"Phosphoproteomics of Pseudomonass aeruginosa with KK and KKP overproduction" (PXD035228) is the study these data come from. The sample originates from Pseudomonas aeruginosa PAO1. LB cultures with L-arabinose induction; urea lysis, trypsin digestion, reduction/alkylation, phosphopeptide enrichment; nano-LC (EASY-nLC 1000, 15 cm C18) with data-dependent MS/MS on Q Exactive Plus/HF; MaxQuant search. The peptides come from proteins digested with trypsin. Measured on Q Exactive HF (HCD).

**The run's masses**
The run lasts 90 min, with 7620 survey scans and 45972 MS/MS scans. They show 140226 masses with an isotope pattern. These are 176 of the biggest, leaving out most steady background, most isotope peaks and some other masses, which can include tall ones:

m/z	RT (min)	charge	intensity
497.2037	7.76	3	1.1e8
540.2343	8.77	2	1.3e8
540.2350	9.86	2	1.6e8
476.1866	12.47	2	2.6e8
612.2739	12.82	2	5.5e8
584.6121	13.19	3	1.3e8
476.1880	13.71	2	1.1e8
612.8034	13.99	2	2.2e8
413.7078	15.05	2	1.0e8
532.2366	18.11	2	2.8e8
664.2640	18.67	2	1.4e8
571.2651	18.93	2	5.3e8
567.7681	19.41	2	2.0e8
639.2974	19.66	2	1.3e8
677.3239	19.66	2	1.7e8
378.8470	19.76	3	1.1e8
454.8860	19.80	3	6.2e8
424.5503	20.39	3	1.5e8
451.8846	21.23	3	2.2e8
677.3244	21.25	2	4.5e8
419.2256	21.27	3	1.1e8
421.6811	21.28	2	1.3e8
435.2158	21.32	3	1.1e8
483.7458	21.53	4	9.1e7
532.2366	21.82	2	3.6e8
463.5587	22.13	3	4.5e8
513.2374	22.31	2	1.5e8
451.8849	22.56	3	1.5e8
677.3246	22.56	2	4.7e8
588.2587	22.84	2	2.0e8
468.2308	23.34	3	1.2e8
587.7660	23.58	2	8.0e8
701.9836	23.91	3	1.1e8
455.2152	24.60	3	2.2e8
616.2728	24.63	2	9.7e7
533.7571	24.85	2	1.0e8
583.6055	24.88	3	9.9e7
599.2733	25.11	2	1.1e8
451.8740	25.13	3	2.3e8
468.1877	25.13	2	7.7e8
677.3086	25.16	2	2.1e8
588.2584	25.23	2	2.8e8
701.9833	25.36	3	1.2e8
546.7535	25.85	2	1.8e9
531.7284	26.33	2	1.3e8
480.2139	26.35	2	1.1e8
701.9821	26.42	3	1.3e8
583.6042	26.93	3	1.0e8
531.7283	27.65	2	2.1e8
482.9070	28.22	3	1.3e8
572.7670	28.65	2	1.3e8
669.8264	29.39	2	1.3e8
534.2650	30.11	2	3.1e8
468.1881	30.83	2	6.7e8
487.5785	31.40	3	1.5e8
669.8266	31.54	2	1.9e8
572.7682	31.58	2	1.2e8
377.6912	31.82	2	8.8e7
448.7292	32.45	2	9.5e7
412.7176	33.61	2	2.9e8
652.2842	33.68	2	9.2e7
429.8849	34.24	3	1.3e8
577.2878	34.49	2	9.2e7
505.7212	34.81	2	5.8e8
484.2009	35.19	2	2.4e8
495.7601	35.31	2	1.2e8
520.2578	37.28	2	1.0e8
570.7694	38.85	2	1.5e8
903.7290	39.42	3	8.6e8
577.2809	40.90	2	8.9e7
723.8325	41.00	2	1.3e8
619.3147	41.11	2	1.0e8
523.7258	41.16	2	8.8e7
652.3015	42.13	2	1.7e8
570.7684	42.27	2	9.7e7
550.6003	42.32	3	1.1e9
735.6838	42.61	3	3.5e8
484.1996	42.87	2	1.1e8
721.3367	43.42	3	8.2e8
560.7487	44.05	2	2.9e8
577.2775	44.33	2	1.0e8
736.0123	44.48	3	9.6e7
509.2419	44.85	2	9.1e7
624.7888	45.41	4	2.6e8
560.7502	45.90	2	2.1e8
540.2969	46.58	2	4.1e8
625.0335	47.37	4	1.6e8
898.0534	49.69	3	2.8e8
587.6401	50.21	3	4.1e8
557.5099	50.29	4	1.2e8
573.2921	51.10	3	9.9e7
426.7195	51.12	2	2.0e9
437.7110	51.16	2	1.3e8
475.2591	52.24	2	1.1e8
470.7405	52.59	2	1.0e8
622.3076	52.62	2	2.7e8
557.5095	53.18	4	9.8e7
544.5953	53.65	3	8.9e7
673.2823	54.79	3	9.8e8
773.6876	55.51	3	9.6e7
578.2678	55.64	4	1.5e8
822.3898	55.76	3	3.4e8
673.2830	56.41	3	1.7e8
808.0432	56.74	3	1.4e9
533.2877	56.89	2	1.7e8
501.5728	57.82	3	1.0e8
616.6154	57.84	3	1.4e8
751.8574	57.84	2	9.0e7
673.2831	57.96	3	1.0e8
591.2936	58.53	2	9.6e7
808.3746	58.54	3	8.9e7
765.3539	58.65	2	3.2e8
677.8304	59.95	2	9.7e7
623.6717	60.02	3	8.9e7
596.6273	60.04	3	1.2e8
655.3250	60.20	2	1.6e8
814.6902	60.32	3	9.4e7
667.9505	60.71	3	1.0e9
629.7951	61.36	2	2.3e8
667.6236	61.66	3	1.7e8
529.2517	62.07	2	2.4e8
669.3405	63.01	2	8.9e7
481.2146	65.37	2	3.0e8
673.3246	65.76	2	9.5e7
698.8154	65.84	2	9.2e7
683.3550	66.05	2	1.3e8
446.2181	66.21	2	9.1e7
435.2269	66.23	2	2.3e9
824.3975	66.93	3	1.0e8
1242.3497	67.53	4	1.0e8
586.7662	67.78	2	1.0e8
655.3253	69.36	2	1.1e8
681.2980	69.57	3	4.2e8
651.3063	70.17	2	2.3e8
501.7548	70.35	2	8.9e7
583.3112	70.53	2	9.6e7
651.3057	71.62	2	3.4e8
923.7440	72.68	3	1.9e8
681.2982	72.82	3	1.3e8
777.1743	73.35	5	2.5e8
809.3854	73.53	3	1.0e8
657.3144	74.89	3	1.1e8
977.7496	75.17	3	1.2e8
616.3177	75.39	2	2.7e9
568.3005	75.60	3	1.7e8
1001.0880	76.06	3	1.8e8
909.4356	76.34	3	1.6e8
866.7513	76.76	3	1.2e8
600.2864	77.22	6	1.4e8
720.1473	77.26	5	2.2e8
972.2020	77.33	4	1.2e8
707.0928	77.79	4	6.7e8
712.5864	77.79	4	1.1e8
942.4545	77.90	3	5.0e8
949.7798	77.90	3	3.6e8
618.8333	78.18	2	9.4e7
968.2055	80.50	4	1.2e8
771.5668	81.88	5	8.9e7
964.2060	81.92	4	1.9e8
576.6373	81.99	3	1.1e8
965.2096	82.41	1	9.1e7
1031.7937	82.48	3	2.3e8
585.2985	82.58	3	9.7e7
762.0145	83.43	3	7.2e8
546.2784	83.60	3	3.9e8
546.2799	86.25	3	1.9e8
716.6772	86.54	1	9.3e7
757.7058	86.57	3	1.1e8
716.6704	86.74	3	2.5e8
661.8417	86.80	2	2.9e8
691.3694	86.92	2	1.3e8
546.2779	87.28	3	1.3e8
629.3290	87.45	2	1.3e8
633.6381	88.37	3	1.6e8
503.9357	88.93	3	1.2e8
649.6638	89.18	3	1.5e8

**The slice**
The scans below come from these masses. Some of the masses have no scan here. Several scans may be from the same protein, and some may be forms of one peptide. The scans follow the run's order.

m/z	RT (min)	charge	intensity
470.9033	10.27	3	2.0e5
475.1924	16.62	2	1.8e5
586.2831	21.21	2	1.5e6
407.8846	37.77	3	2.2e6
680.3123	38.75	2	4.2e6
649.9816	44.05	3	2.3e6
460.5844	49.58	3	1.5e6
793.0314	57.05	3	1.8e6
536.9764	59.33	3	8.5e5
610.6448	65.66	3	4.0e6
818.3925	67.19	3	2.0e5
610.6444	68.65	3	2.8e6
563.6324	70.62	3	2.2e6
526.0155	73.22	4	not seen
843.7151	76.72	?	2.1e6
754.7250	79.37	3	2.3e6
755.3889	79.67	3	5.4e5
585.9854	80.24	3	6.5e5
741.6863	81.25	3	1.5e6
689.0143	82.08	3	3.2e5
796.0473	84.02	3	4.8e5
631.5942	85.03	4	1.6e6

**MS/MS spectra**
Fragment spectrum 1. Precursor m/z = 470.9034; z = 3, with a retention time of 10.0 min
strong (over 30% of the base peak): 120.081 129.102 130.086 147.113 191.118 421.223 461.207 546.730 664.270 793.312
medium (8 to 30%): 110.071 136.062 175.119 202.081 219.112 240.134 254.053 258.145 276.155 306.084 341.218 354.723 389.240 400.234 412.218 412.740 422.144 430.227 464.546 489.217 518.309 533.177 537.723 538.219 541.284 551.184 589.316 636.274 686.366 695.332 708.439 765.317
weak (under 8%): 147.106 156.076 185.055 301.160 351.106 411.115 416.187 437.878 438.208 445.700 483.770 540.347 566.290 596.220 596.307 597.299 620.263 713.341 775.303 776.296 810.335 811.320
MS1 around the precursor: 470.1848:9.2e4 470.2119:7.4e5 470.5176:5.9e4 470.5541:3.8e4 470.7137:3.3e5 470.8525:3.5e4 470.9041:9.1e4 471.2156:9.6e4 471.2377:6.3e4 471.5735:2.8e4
Sequence: SNQDSGNPAAKPPK
Certainty: 99%
Source protein: Transcription antitermination protein NusB (nusB, Q9HWX6)
Peaks accounted for:
- 129.102: y1-H2O
- 130.086: y1-NH3
- 147.113: y1
- 185.055: b2-NH3
- 202.081: b2
- 341.218: y3
- 354.723: y7++
- 483.770: y10++
- 540.347: y5
- 541.284: y11++
- 596.307: y12-H2O++
- 708.439: y7

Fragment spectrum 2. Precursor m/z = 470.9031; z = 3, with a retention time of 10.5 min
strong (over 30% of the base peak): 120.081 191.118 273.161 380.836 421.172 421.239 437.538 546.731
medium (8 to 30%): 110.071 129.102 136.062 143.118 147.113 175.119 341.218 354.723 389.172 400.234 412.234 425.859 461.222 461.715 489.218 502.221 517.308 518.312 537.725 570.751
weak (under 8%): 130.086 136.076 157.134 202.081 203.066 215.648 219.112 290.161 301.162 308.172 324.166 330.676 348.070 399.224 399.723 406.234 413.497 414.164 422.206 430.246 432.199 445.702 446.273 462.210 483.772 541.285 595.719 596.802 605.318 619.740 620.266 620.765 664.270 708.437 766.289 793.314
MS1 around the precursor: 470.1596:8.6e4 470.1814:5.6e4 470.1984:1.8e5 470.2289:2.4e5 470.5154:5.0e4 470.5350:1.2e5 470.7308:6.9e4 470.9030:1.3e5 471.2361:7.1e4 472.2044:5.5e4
Same precursor as scan 1. Recurring here: scan 1's b2, y1, y3, y7, y7++, y10++ and y11++.
Sequence: SNQDSGNPAAKPPK
Certainty: 90%
Source protein: Transcription antitermination protein NusB (nusB, Q9HWX6)
Peaks accounted for:
- 129.102: y1-H2O
- 130.086: y1-NH3
- 147.113: y1
- 202.081: b2
- 341.218: y3
- 354.723: y7++
- 483.772: y10++
- 541.285: y11++
- 596.802: y12-NH3++
- 605.318: y12++
- 708.437: y7

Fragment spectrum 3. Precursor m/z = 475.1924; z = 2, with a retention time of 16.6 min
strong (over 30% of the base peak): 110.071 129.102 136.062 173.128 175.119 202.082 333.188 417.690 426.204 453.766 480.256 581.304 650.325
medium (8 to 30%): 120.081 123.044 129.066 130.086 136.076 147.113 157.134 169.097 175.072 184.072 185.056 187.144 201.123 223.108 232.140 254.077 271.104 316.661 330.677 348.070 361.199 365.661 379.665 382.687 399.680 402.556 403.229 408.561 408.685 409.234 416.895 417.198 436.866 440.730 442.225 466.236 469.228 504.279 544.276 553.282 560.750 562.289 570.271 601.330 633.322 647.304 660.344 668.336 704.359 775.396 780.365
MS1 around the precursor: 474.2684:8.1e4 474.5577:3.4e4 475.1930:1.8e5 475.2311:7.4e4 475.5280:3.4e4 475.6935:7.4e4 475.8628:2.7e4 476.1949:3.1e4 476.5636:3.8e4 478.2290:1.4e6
Sequence: SNS[Phospho]TFTGR
Certainty: 85%
Lower-ranked matches: S[Phospho]NSTFTGR (confidence 10%)
Same sequence; the site is what is uncertain.
Source protein: Uncharacterized protein (PA3052, Q9HZF6)
Peaks accounted for, taking the likeliest candidate:
- 120.081: F immonium
- 175.119: y1
- 184.072: b2-H2O
- 185.056: b2-NH3
- 202.082: b2
- 232.140: y2
- 271.104: b3-H3PO4
- 333.188: y3
- 382.687: y7-H3PO4++
- 426.204: precursor-H3PO4++
- 480.256: y4
- 581.304: y5
- 650.325: y6-H3PO4

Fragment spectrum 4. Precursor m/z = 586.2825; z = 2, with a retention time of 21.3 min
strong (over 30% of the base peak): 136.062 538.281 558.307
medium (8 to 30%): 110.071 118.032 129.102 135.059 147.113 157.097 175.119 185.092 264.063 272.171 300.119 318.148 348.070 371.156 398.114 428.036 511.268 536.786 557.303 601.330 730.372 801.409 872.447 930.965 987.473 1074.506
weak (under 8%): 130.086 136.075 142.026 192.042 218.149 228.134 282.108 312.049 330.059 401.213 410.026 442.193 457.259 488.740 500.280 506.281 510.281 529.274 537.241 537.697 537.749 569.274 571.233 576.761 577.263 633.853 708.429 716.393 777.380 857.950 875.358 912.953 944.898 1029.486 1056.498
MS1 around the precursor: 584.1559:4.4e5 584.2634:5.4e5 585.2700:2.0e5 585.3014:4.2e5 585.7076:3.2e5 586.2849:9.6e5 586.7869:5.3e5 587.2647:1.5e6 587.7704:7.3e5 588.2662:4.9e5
Sequence: PSDAAETVEPR
Certainty: 99%
Source protein: Cell division protein ZipA (zipA, Q9I3I5)
Peaks accounted for:
- 157.097: a2
- 175.119: y1
- 185.092: b2
- 272.171: y2
- 282.108: b3-H2O
- 300.119: b3
- 371.156: b4
- 401.213: y3
- 442.193: b5
- 500.280: y4
- 571.233: b6
- 601.330: y5
- 730.372: y6
- 801.409: y7
- 872.447: y8
- 987.473: y9
- 1056.498: y10-H2O
- 1074.506: y10

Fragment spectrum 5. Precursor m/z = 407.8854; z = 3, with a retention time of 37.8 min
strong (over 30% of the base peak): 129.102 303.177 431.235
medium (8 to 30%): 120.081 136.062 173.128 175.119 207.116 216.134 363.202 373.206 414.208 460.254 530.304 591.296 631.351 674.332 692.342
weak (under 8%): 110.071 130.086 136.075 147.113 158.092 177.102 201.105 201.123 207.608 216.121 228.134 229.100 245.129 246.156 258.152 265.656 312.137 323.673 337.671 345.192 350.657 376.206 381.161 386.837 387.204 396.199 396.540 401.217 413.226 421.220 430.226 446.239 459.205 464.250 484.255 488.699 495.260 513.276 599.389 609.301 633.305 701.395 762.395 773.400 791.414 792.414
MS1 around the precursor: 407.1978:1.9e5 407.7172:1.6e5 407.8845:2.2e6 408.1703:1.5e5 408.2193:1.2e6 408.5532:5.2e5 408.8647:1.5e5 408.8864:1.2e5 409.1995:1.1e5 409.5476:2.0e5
Sequence: SKFPMTVQGAR
Certainty: 98%
Source protein: Transcription elongation factor GreA (greA, Q9HV46)
Peaks accounted for:
- 120.081: F immonium
- 158.092: y1-NH3
- 173.128: int TV-CO
- 175.119: y1
- 201.105: int PM-CO
- 201.123: int TV
- 207.608: y4-NH3++
- 216.121: y4++
- 216.134: b2
- 228.134: int VQ
- 229.100: int PM
- 245.129: int FP
- 246.156: y2
- 265.656: y5++
- 303.177: y3
- 337.671: b6-H2O++
- 345.192: b3-H2O
- 363.202: b3
- 387.204: b7-H2O++
- 413.226: y4-H2O
- 414.208: y4-NH3
- 421.220: y8-H2O++
- 430.226: y8++
- 431.235: y4
- 460.254: b4
- 513.276: y5-NH3
- 530.304: y5
- 591.296: b5
- 631.351: y6
- 674.332: b6-H2O
- 692.342: b6
- 762.395: y7
- 773.400: b7-H2O
- 791.414: b7

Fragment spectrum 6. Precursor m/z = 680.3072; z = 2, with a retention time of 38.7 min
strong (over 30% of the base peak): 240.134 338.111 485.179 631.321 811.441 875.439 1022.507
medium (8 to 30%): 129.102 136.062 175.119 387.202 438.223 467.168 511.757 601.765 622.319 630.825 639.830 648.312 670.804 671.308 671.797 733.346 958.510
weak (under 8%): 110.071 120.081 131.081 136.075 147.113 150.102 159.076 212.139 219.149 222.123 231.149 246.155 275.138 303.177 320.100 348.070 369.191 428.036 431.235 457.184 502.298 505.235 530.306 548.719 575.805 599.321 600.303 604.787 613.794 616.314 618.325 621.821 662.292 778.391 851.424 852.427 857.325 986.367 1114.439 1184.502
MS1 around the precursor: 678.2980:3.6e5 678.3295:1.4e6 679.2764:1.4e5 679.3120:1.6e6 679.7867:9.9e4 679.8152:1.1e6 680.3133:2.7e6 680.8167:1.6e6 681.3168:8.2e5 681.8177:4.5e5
Compared with scan 5, the neutral mass is about 137.97 Da heavier. Shared peaks include scan 5's y1, y2, y3, y4 and y5.
Sequence: [Acetyl]-S[Phospho]KFPM[Oxidation]TVQGAR
Certainty: 98%
Source protein: Transcription elongation factor GreA (greA, Q9HV46)
Peaks accounted for:
- 120.081: F immonium
- 175.119: y1
- 240.134: b2-H3PO4
- 246.155: y2
- 303.177: y3
- 320.100: b2-H2O
- 338.111: b2
- 387.202: b3-H3PO4
- 431.235: y4
- 438.223: y8++
- 457.184: a3
- 467.168: b3-H2O
- 485.179: b3
- 511.757: y9++
- 530.306: y5
- 575.805: y10++
- 631.321: precursor-H3PO4++
- 648.312: precursor-CH4SO++
- 671.308: precursor-H2O++
- 671.797: precursor-NH3++
- 778.391: y7
- 811.441: y8-CH4SO
- 875.439: y8
- 958.510: y9-CH4SO
- 1022.507: y9

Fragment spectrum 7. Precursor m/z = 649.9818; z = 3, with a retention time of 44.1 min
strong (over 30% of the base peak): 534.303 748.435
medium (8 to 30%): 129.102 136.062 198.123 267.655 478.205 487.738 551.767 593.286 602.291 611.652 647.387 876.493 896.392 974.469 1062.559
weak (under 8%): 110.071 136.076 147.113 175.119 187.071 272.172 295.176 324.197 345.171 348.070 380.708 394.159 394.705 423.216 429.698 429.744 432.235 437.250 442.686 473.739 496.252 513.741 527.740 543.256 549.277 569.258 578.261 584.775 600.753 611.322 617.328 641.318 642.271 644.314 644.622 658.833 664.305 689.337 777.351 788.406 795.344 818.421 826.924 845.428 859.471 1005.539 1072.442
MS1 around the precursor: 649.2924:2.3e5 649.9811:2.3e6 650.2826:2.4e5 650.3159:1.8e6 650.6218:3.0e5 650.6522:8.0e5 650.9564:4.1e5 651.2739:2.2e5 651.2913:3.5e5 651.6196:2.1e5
Sequence: S[Phospho]KPHEQVGEQTLPVYR
Certainty: 99%
Source protein: Phospho-2-dehydro-3-deoxyheptonate aldolase (phzC1, Q7DC82)
Peaks accounted for:
- 110.071: H immonium
- 136.076: Y immonium
- 175.119: y1
- 187.071: int GE
- 198.123: b2-H3PO4
- 267.655: y4++
- 295.176: b3-H3PO4
- 324.197: y5++
- 345.171: b6-H3PO4++
- 394.159: b6++
- 394.705: b7-H3PO4++
- 423.216: b8-H3PO4++
- 429.744: y7-H2O++
- 432.235: b4-H3PO4
- 437.250: y3
- 487.738: b9-H3PO4++
- 534.303: y4
- 551.767: b10-H3PO4++
- 600.753: b10++
- 602.291: b11-H3PO4++
- 617.328: precursor-H3PO4+++
- 642.271: b11-H2O++
- 647.387: y5
- 658.833: b12-H3PO4++
- 689.337: b6-H3PO4
- 748.435: y6
- 788.406: b7-H3PO4
- 826.924: y14++
- 845.428: b8-H3PO4
- 859.471: y7-NH3
- 876.493: y7
- 974.469: b9-H3PO4
- 1005.539: y8
- 1062.559: y9
- 1072.442: b9

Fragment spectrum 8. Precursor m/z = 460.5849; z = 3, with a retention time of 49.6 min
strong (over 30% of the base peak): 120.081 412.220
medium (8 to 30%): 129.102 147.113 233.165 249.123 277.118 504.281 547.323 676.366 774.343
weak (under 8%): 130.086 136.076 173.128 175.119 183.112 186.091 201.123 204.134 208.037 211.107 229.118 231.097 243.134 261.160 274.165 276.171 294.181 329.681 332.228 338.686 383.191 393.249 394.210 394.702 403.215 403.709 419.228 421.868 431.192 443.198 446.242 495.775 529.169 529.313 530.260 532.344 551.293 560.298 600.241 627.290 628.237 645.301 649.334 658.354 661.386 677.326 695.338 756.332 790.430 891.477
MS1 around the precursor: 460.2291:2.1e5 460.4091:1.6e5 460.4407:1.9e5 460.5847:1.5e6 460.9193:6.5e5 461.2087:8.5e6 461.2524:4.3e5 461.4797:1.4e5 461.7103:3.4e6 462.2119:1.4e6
Sequence: FIEVTEESLKGK
Certainty: 99%
Source protein: Alkyl hydroperoxide reductase C (ahpC, Q02UU0)
Peaks accounted for:
- 120.081: F immonium
- 129.102: y1-H2O
- 130.086: y1-NH3
- 147.113: y1
- 204.134: y2
- 233.165: a2
- 261.160: b2
- 332.228: y3
- 446.242: y8++
- 495.775: y9++
- 532.344: y5
- 551.293: y10-H2O++
- 560.298: y10++
- 661.386: y6
- 790.430: y7
- 891.477: y8

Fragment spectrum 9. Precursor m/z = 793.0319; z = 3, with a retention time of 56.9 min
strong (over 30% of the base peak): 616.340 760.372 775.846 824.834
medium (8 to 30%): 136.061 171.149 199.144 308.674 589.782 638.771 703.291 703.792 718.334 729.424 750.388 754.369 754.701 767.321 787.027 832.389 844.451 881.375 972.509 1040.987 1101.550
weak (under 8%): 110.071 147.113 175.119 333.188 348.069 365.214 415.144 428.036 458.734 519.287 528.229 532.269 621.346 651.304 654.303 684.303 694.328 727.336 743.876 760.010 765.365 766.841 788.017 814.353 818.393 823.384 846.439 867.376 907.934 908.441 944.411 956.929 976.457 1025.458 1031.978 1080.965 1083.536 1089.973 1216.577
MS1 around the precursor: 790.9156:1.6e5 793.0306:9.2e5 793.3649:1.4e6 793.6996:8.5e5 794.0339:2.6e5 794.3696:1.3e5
Sequence: VVEHREPS[Phospho]FDEQDLPSVSAR
Certainty: 99%
Source protein: Cell division protein ZipA (zipA, Q9I3I5)
Peaks accounted for:
- 110.071: H immonium
- 171.149: a2
- 175.119: y1
- 199.144: b2
- 308.674: y6++
- 333.188: y3
- 365.214: y7++
- 458.734: b8-H3PO4++
- 519.287: y5
- 532.269: b9-H3PO4++
- 589.782: b10-H3PO4++
- 616.340: y6
- 621.346: b5
- 638.771: b10++
- 654.303: b11-H3PO4++
- 703.291: b11++
- 703.792: b11++ isotope
- 718.334: b12-H3PO4++
- 729.424: y7
- 750.388: b6
- 760.010: y19+++
- 760.372: precursor-H3PO4+++
- 765.365: y14-H3PO4++
- 767.321: b12++
- 775.846: b13-H3PO4++
- 787.027: precursor-H2O+++
- 814.353: y14++
- 824.834: b13++
- 832.389: b14-H3PO4++
- 844.451: y8
- 881.375: b14++
- 907.934: y16-H3PO4++
- 908.441: y16-H3PO4++ isotope
- 956.929: y16++
- 972.509: y9
- 976.457: y17-H3PO4++
- 1025.458: y17++
- 1040.987: y18-H3PO4++
- 1080.965: y18-H2O++
- 1083.536: y10-H2O
- 1089.973: y18++
- 1101.550: y10
- 1216.577: y11

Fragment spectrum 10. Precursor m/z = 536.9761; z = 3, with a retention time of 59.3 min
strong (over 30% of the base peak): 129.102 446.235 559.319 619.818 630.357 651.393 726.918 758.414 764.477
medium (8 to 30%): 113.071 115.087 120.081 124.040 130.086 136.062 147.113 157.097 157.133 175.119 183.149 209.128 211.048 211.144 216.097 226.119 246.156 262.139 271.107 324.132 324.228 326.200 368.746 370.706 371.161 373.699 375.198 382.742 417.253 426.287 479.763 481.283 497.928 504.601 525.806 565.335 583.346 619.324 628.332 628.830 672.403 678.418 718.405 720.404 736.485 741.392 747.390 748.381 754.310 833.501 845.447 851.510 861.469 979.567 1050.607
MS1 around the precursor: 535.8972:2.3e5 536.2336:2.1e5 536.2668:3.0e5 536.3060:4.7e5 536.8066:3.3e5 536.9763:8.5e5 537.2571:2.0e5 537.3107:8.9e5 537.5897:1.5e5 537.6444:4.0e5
Sequence: GVLRPQISQAIAEAR
Certainty: 99%
Source protein: Transcription elongation factor GreA (greA, Q9HV46)
Peaks accounted for:
- 129.102: a2
- 157.097: b2
- 175.119: y1
- 216.097: int SQ
- 226.119: int PQ
- 246.156: y2
- 326.200: b6++
- 370.706: y7-H2O++
- 375.198: y3
- 382.742: b7++
- 417.253: b8-H2O++
- 426.287: b4
- 446.235: y4
- 481.283: b9-H2O++
- 525.806: b10++
- 559.319: y5
- 630.357: y6
- 651.393: b6
- 718.405: y13-NH3++
- 726.918: y13++
- 736.485: a7
- 741.392: y7-NH3
- 758.414: y7
- 764.477: b7
- 833.501: b8-H2O
- 845.447: y8
- 851.510: b8
- 979.567: b9
- 1050.607: b10

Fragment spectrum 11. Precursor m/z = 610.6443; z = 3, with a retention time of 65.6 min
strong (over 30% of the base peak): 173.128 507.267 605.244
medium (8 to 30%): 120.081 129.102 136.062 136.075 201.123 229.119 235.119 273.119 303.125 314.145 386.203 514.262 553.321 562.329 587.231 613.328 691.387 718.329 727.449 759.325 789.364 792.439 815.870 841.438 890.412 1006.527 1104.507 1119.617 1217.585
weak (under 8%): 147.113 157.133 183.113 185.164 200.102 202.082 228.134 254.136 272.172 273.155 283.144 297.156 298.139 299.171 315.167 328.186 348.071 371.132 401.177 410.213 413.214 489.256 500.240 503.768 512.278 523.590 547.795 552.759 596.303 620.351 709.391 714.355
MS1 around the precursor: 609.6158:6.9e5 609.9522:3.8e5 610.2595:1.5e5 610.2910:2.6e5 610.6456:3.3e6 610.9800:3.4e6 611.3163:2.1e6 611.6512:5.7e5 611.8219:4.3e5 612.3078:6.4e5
Sequence: LSNAQVIDVTAIPHS[Phospho]GK
Certainty: 99%
Source protein: Transcription elongation factor GreA (greA, Q9HV46)
Peaks accounted for:
- 129.102: y1-H2O
- 147.113: y1
- 173.128: a2
- 183.113: b2-H2O
- 200.102: int AQ
- 201.123: b2
- 202.082: int SN
- 228.134: int QV
- 229.119: int ID
- 235.119: int PH
- 254.136: y5-H3PO4++
- 273.119: int SNA
- 273.155: y3-H3PO4
- 297.156: b3-H2O
- 298.139: b3-NH3
- 299.171: int AQV
- 303.125: y5++
- 314.145: int NAQ
- 315.167: b3
- 328.186: int VID
- 371.132: y3
- 386.203: b4
- 401.177: int SNAQ
- 410.213: y4-H3PO4
- 413.214: int NAQV
- 503.768: y10-H3PO4++
- 507.267: y5-H3PO4
- 514.262: b5
- 552.759: y10++
- 587.231: y5-H2O
- 596.303: b6-NH3
- 605.244: y5
- 613.328: b6
- 620.351: y6-H3PO4
- 691.387: y7-H3PO4
- 709.391: b7-NH3
- 714.355: y13-NH3++
- 718.329: y6
- 789.364: y7
- 792.439: y8-H3PO4
- 841.438: b8
- 890.412: y8
- 1006.527: y10-H3PO4
- 1104.507: y10
- 1119.617: y11-H3PO4
- 1217.585: y11

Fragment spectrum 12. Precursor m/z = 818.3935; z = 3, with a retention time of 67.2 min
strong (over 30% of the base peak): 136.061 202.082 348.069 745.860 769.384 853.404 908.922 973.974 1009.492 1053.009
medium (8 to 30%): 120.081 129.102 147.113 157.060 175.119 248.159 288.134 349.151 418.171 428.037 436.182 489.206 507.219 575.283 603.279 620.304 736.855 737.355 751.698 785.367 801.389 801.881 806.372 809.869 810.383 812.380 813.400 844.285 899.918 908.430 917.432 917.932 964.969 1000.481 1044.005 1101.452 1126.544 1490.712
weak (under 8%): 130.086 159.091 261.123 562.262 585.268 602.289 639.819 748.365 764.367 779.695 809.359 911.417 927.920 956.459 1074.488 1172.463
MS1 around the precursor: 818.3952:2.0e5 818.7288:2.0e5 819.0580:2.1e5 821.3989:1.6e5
Sequence: unidentified

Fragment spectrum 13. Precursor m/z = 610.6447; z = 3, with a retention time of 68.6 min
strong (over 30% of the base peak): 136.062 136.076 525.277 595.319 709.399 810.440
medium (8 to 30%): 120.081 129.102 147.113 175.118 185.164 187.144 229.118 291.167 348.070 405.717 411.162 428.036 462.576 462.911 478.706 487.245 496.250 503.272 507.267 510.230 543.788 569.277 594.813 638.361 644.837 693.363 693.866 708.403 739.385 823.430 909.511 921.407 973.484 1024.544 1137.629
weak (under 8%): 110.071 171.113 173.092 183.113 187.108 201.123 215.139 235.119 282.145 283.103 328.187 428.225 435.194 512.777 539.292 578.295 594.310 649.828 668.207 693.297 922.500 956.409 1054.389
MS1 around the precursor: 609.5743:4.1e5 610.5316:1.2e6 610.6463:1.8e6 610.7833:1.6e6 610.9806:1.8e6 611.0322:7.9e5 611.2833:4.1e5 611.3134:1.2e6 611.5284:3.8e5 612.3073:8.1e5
Sequence: LS[Phospho]NAQVIDVTAIPHSGK
Certainty: 99%
Source protein: Transcription elongation factor GreA (greA, Q9HV46)
Peaks accounted for:
- 110.071: H immonium
- 129.102: y1-H2O
- 147.113: y1
- 173.092: int TA
- 183.113: b2-H3PO4
- 187.108: y2-NH3
- 201.123: int VT
- 229.118: int ID
- 235.119: int PH
- 291.167: y3
- 328.187: int VID
- 428.225: y4
- 496.250: b5-H3PO4
- 507.267: y5-H2O
- 512.777: y10++
- 525.277: y5
- 595.319: b6-H3PO4
- 638.361: y6
- 693.297: b6
- 708.403: b7-H3PO4
- 709.399: y7
- 810.440: y8
- 823.430: b8-H3PO4
- 909.511: y9
- 921.407: b8
- 922.500: b9-H3PO4
- 1024.544: y10
- 1137.629: y11

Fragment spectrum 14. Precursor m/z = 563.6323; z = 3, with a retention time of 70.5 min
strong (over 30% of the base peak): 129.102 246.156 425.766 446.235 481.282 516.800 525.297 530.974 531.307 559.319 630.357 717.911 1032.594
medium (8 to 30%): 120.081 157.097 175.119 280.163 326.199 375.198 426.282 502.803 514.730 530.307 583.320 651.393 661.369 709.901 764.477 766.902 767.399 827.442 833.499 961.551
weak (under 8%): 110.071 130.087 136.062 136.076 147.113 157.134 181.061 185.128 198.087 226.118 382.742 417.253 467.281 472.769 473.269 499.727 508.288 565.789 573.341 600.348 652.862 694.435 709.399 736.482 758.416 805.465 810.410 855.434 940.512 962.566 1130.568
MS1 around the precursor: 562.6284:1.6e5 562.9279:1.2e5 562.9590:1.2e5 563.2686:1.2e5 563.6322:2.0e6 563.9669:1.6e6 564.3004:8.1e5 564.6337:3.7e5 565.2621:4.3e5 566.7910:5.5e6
Compared with scan 10, this peptide measures about 79.97 Da heavier. Shared peaks include scan 10's b7++, y1, y2, y3, y4, y5, y6 and y7. Moved by the same mass, divided by the ion's charge: scan 10's b10 to 1130.568, b10++ to 565.789, y13++ to 766.902.
Sequence: GVLRPQIS[Phospho]QAIAEAR
Certainty: 99%
Source protein: Transcription elongation factor GreA (greA, Q9HV46)
Peaks accounted for:
- 129.102: a2
- 157.097: b2
- 157.134: int AI-CO
- 175.119: y1
- 185.128: int AI
- 226.118: int PQ
- 246.156: y2
- 280.163: y5++
- 326.199: b6++
- 375.198: y3
- 382.742: b7++
- 417.253: b8-H3PO4++
- 426.282: b4
- 446.235: y4
- 481.282: b9-H3PO4++
- 516.800: b10-H3PO4++
- 530.974: precursor-H3PO4+++
- 531.307: precursor-H3PO4+++ isotope
- 559.319: y5
- 565.789: b10++
- 573.341: b11-H3PO4++
- 583.320: y11-H3PO4++
- 630.357: y6
- 651.393: b6
- 661.369: y12-H3PO4++
- 717.911: y13-H3PO4++
- 736.482: a7
- 758.416: y7
- 764.477: b7
- 766.902: y13++
- 767.399: y13++ isotope
- 827.442: y8-H3PO4
- 833.499: b8-H3PO4
- 940.512: y9-H3PO4
- 961.551: b9-H3PO4
- 1032.594: b10-H3PO4
- 1130.568: b10

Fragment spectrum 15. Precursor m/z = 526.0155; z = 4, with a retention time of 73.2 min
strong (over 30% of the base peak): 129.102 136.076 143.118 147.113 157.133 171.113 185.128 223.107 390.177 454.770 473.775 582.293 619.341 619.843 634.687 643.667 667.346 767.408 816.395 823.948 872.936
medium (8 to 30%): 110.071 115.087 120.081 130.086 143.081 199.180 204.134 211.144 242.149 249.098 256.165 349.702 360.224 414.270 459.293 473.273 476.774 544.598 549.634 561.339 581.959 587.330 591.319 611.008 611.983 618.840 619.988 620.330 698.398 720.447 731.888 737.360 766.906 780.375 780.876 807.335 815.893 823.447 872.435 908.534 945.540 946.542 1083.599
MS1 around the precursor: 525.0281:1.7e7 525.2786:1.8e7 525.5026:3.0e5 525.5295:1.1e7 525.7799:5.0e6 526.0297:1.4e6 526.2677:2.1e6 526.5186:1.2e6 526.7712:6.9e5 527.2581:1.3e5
Sequence: SYQHQYIDGTPIHFPLGK
Certainty: 90%
Source protein: Fumarylacetoacetase-like C-terminal domain-containing protein (PA0318, Q9I6H3)
Peaks accounted for:
- 110.071: H immonium
- 120.081: F immonium
- 129.102: y1-H2O
- 130.086: y1-NH3
- 136.076: Y immonium
- 147.113: y1
- 204.134: y2
- 223.107: a2
- 349.702: y6++
- 414.270: y4
- 454.770: y8++
- 561.339: y5
- 591.319: y11++
- 698.398: y6
- 807.335: b6
- 908.534: y8

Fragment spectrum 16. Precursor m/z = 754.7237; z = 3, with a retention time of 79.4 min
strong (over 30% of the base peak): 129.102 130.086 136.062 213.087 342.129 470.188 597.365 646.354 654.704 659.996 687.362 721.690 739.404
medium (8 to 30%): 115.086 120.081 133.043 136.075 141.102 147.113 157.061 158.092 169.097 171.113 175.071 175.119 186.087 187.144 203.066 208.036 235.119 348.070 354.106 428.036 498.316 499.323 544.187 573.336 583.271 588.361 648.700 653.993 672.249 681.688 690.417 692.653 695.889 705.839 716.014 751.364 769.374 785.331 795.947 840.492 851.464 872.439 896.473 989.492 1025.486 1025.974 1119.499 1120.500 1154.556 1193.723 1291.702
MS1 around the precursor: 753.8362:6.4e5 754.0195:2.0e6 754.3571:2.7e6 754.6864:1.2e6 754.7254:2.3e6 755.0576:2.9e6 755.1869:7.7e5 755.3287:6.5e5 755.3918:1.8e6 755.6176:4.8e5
Sequence: SDPDEQLSVPTSVS[Phospho]LKPLAAK
Certainty: 45%
Lower-ranked matches: SDPDEQLSVPTS[Phospho]VSLKPLAAK (confidence 40%)
Same sequence; the site is what is uncertain.
Source protein: Chemotaxis protein CheA (chpA, Q9I696)
Peaks accounted for, taking the likeliest candidate:
- 129.102: y1-H2O
- 130.086: y1-NH3
- 147.113: y1
- 175.071: a2
- 203.066: b2
- 342.129: int PDE
- 354.106: int SVS[Phospho]
- 470.188: int PDEQ
- 498.316: y10-H3PO4++
- 499.323: y5
- 544.187: b5
- 583.271: int PDEQL
- 597.365: y12-H3PO4++
- 646.354: y12++
- 672.249: b6
- 687.362: y19+++
- 690.417: y14-H3PO4++
- 695.889: y13++
- 739.404: y14++
- 785.331: b7
- 795.947: y15++
- 851.464: y16-NH3++
- 1193.723: y12-H3PO4
- 1291.702: y12

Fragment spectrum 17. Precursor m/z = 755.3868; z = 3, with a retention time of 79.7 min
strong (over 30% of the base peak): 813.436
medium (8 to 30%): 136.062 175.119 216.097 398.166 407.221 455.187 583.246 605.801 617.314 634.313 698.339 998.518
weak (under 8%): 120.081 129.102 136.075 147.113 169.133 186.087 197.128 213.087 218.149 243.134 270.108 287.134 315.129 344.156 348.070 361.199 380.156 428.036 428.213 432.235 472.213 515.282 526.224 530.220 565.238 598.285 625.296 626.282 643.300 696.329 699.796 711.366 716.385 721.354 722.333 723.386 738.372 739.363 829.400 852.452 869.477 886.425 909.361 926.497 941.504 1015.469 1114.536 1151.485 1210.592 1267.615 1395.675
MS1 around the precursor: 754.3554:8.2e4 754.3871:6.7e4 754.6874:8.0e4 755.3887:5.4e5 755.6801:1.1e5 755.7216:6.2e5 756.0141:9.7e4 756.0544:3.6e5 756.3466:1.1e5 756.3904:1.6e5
Sequence: SQANELLIGAGPDGQPVGQAWR
Certainty: 99%
Source protein: AAA+ ATPase domain-containing protein (PA4308, Q9HW92)
Peaks accounted for:
- 169.133: int PV-CO
- 175.119: y1
- 186.087: int AN
- 197.128: int PV
- 213.087: int PD
- 216.097: b2
- 243.134: int EL
- 270.108: b3-NH3
- 287.134: b3
- 315.129: int ANE
- 361.199: y2
- 398.166: int PDGQ
- 407.221: y7++
- 428.213: int ANEL
- 432.235: y3
- 530.220: b5
- 605.801: y11++
- 617.314: y5
- 625.296: b6-H2O
- 626.282: b6-NH3
- 634.313: y12++
- 643.300: b6
- 698.339: y14++
- 716.385: y6
- 738.372: b7-H2O
- 739.363: b7-NH3
- 813.436: y7
- 852.452: b8-NH3
- 869.477: b8
- 926.497: b9
- 998.518: y9
- 1210.592: y11
- 1267.615: y12
- 1395.675: y14

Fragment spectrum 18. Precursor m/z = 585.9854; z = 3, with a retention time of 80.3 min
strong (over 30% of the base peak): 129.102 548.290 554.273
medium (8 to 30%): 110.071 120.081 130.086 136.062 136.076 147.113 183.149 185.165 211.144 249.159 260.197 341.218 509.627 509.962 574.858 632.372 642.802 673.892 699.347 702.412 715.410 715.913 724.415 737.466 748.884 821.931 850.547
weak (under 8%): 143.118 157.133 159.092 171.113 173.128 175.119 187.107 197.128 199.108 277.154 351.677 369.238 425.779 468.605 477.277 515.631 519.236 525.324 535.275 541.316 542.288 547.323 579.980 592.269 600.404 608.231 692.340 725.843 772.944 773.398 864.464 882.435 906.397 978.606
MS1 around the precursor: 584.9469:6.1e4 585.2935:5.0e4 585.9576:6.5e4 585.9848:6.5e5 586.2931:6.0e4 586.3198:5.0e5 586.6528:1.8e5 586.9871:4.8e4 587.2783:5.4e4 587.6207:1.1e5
Sequence: LPTT[Phospho]DVAQIHQLVIK
Certainty: 90%
Lower-ranked matches: LPT[Phospho]TDVAQIHQLVIK (confidence 5%)
Same sequence; the site is what is uncertain.
Source protein: Chemotaxis protein CheA (chpA, Q9I696)
Peaks accounted for, taking the likeliest candidate:
- 110.071: H immonium
- 129.102: y1-H2O
- 130.086: y1-NH3
- 143.118: int VA-CO
- 147.113: y1
- 171.113: int VA
- 183.149: a2
- 199.108: int PT
- 211.144: b2
- 260.197: y2
- 341.218: int QLV
- 369.238: y6++
- 425.779: y7++
- 525.324: y9++
- 548.290: y14+++
- 574.858: y10++
- 579.980: precursor-H2O+++
- 600.404: y5
- 608.231: b5
- 632.372: y11++
- 642.802: b11++
- 673.892: y12-H3PO4++
- 699.347: b12++
- 724.415: y13-H3PO4++
- 737.466: y6
- 748.884: b13++
- 772.944: y14-H3PO4++
- 773.398: y13++
- 821.931: y14++
- 850.547: y7
- 906.397: b8
- 978.606: y8

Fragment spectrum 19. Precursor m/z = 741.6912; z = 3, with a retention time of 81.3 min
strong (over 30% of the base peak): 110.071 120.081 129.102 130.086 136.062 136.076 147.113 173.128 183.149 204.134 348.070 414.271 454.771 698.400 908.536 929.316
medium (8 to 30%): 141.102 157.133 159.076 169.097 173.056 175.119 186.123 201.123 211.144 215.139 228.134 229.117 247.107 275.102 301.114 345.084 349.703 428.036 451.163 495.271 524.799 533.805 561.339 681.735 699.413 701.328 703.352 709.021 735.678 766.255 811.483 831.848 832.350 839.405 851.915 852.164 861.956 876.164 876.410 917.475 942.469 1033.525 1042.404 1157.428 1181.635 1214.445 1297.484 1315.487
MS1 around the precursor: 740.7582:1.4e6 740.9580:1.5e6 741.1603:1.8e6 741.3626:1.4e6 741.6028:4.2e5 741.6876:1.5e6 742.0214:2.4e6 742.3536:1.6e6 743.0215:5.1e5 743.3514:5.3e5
Compared with scan 15, this peptide measures about 122.02 Da heavier. Shared peaks include that scan's y1, y2, y4, y5, y6, y6++, y8 and y8++.
Sequence: [Acetyl]-SY[Phospho]QHQYIDGTPIHFPLGK
Certainty: 80%
Lower-ranked matches: [Acetyl]-S[Phospho]YQHQYIDGTPIHFPLGK (confidence 5%)
Same sequence; the site is what is uncertain.
Source protein: Fumarylacetoacetase-like C-terminal domain-containing protein (PA0318, Q9I6H3)
Peaks accounted for, taking the likeliest candidate:
- 110.071: H immonium
- 120.081: F immonium
- 129.102: y1-H2O
- 130.086: y1-NH3
- 136.076: Y immonium
- 147.113: y1
- 159.076: int GT
- 173.056: int DG
- 183.149: int PI-CO
- 186.123: y2-H2O
- 201.123: int ID-CO
- 204.134: y2
- 211.144: int PI
- 229.117: int ID
- 345.084: a2
- 349.703: y6++
- 414.271: y4
- 454.771: y8++
- 495.271: int PIHF
- 524.799: y10-H2O++
- 533.805: y10++
- 561.339: y5
- 698.400: y6
- 709.021: precursor-H3PO4+++
- 735.678: precursor-H2O+++
- 766.255: b5
- 811.483: y7
- 831.848: b13++
- 832.350: b13++ isotope
- 861.956: y15++
- 908.536: y8
- 917.475: y16-NH3++
- 929.316: b6
- 1042.404: b7
- 1157.428: b8
- 1181.635: y11
- 1214.445: b9
- 1297.484: b10-H2O
- 1315.487: b10

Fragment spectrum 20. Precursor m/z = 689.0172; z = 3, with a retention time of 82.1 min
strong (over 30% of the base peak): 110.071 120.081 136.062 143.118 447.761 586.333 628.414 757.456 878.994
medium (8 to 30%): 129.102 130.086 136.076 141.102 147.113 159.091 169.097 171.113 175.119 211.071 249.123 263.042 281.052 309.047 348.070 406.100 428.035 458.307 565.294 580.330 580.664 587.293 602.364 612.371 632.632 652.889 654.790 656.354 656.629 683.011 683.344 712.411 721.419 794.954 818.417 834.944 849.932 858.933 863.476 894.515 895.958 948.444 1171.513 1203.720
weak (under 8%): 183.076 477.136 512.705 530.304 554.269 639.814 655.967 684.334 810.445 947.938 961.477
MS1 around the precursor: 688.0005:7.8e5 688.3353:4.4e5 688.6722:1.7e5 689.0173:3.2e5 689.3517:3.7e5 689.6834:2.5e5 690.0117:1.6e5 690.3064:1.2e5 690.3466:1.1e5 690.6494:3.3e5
Sequence: [Acetyl]-ADPAFHT[Phospho]PLVHEGILAVR
Certainty: 90%
Source protein: Folate-binding protein (PA0759, Q9I5H0)
Peaks accounted for:
- 110.071: H immonium
- 120.081: F immonium
- 175.119: y1
- 211.071: b2-H2O
- 447.761: y8++
- 458.307: y4
- 602.364: y11++
- 628.414: y6
- 654.790: b11++
- 656.354: precursor-H3PO4+++
- 683.011: precursor-H2O+++
- 683.344: precursor-NH3+++
- 712.411: y13-H3PO4++
- 757.456: y7
- 894.515: y8
- 1171.513: b10
- 1203.720: y11

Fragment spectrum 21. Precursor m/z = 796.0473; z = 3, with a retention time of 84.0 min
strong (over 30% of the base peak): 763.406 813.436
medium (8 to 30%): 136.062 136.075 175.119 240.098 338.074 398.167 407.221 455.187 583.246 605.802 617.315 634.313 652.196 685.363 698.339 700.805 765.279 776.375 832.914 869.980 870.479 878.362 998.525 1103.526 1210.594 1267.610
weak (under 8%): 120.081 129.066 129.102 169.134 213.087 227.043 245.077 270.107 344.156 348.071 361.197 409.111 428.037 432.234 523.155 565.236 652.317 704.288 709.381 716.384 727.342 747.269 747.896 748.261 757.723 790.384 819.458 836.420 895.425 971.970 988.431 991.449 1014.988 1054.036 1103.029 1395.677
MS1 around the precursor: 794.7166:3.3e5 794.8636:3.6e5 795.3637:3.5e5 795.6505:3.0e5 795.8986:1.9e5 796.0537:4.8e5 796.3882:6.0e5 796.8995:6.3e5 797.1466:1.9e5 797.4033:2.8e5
Against scan 17, the neutral mass is about 121.98 Da heavier. The peaks in common include scan 17's y7++, y9, y11, y11++, y12, y12++, y14 and y14++. Moved by the same mass: scan 17's b2 to 338.074, b3 to 409.111, b5 to 652.196, b6 to 765.279, b8 to 991.449.
Sequence: [Acetyl]-S[Phospho]QANELLIGAGPDGQPVGQAWR
Certainty: 99%
Source protein: AAA+ ATPase domain-containing protein (PA4308, Q9HW92)
Peaks accounted for:
- 129.066: int GA
- 175.119: y1
- 213.087: int PD
- 240.098: b2-H3PO4
- 270.107: int GPD
- 338.074: b2
- 361.197: y2
- 398.167: int PDGQ
- 407.221: y7++
- 409.111: b3
- 432.234: y3
- 523.155: b4
- 605.802: y11++
- 617.315: y5
- 634.313: y12++
- 652.196: b5
- 698.339: y14++
- 716.384: y6
- 747.269: b6-H2O
- 748.261: b6-NH3
- 765.279: b6
- 813.436: y7
- 878.362: b7
- 991.449: b8
- 998.525: y9
- 1210.594: y11
- 1267.610: y12
- 1395.677: y14

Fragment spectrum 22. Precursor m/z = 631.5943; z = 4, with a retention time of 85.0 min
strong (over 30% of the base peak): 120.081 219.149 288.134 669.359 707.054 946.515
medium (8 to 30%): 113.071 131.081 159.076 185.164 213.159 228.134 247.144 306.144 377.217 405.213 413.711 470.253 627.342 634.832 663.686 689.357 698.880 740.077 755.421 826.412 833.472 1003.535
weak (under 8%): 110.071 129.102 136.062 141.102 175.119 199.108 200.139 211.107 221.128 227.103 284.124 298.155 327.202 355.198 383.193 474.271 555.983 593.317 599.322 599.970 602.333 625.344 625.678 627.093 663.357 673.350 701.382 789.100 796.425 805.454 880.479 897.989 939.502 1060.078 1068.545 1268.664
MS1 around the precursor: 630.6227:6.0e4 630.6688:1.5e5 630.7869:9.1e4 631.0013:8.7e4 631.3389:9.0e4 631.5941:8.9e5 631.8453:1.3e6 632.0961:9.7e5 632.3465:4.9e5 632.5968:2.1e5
Sequence: GTFVINPEGVIKTVEIHSNEIAR
Certainty: 99%
Source protein: Alkyl hydroperoxide reductase C (ahpC, Q02UU0)
Peaks accounted for:
- 110.071: H immonium
- 120.081: F immonium
- 131.081: a2
- 159.076: b2
- 175.119: y1
- 185.164: int VI-CO
- 199.108: int PE-CO
- 200.139: int IN-CO
- 213.159: int VI
- 219.149: int FV-CO
- 227.103: int PE
- 228.134: int IN
- 247.144: int FV
- 284.124: int PEG
- 288.134: b3-H2O
- 306.144: b3
- 327.202: int VIN
- 377.217: a4
- 383.193: int PEGV
- 405.213: b4
- 413.711: y7++
- 470.253: y8++
- 474.271: int FVIN
- 555.983: y15+++
- 627.093: precursor-H2O++++
- 627.342: precursor-NH3++++
- 634.832: y11++
- 669.359: y18+++
- 689.357: y6
- 698.880: y12++
- 707.054: y19+++
- 740.077: y20+++
- 755.421: y13++
- 789.100: y21+++
- 826.412: y7
- 833.472: y15++
- 897.989: y16++
- 939.502: y8
- 946.515: y17++
- 1003.535: y18++
- 1060.078: y19++
- 1068.545: y9
- 1268.664: y11

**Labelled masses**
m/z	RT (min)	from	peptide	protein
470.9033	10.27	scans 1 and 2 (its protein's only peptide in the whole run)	SNQDSGNPAAKPPK	nusB (rests on one peptide)
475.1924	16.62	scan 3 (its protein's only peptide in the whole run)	SNS[Phospho]TFTGR (site uncertain)	Uncharacterized protein (Q9HZF6) (rests on one peptide)
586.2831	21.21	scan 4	PSDAAETVEPR	zipA
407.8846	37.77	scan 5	SKFPMTVQGAR	greA
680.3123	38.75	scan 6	[Acetyl]-S[Phospho]KFPM[Oxidation]TVQGAR	greA
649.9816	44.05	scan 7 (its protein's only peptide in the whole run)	S[Phospho]KPHEQVGEQTLPVYR	phzC1 (rests on one peptide)
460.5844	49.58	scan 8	FIEVTEESLKGK	ahpC
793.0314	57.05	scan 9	VVEHREPS[Phospho]FDEQDLPSVSAR	zipA
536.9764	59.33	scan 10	GVLRPQISQAIAEAR	greA
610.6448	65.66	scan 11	LSNAQVIDVTAIPHS[Phospho]GK	greA
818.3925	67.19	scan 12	unlabelled	-
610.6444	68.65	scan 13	LS[Phospho]NAQVIDVTAIPHSGK	greA
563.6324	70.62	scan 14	GVLRPQIS[Phospho]QAIAEAR	greA
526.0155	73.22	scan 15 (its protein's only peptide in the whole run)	SYQHQYIDGTPIHFPLGK	Fumarylacetoacetase-like C-terminal domain-containing protein (Q9I6H3) (rests on one peptide)
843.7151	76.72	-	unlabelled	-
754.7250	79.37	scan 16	SDPDEQLSVPTSVS[Phospho]LKPLAAK (site uncertain)	chpA
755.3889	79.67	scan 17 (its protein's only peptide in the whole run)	SQANELLIGAGPDGQPVGQAWR	AAA+ ATPase domain-containing protein (Q9HW92) (rests on one peptide)
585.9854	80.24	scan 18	LPTT[Phospho]DVAQIHQLVIK (site uncertain)	chpA
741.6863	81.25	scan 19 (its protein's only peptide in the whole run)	[Acetyl]-SY[Phospho]QHQYIDGTPIHFPLGK (site uncertain)	Fumarylacetoacetase-like C-terminal domain-containing protein (Q9I6H3) (rests on one peptide)
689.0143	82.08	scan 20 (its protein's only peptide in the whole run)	[Acetyl]-ADPAFHT[Phospho]PLVHEGILAVR	Folate-binding protein (Q9I5H0) (rests on one peptide)
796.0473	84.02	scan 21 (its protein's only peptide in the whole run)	[Acetyl]-S[Phospho]QANELLIGAGPDGQPVGQAWR	AAA+ ATPase domain-containing protein (Q9HW92) (rests on one peptide)
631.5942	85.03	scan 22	GTFVINPEGVIKTVEIHSNEIAR	ahpC

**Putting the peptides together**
- Scans 4 and 9: 2 peptides of Cell division protein ZipA (zipA, Q9I3I5). These scans cover residues 62-81 and 112-122 of its 289 residues.
- Scans 5, 6, 10, 11, 13 and 14: 3 peptides of Transcription elongation factor GreA (greA, Q9HV46). These scans cover residues 2-12, 23-37 and 69-85 of its 158 residues.
- Scans 8 and 22: 2 peptides of Alkyl hydroperoxide reductase C (ahpC, Q02UU0). These scans cover residues 21-32 and 121-143 of its 187 residues.
- Scans 16 and 18: 2 peptides of Chemotaxis protein CheA (chpA, Q9I696). These scans cover residues 428-442 and 1643-1663 of its 2472 residues.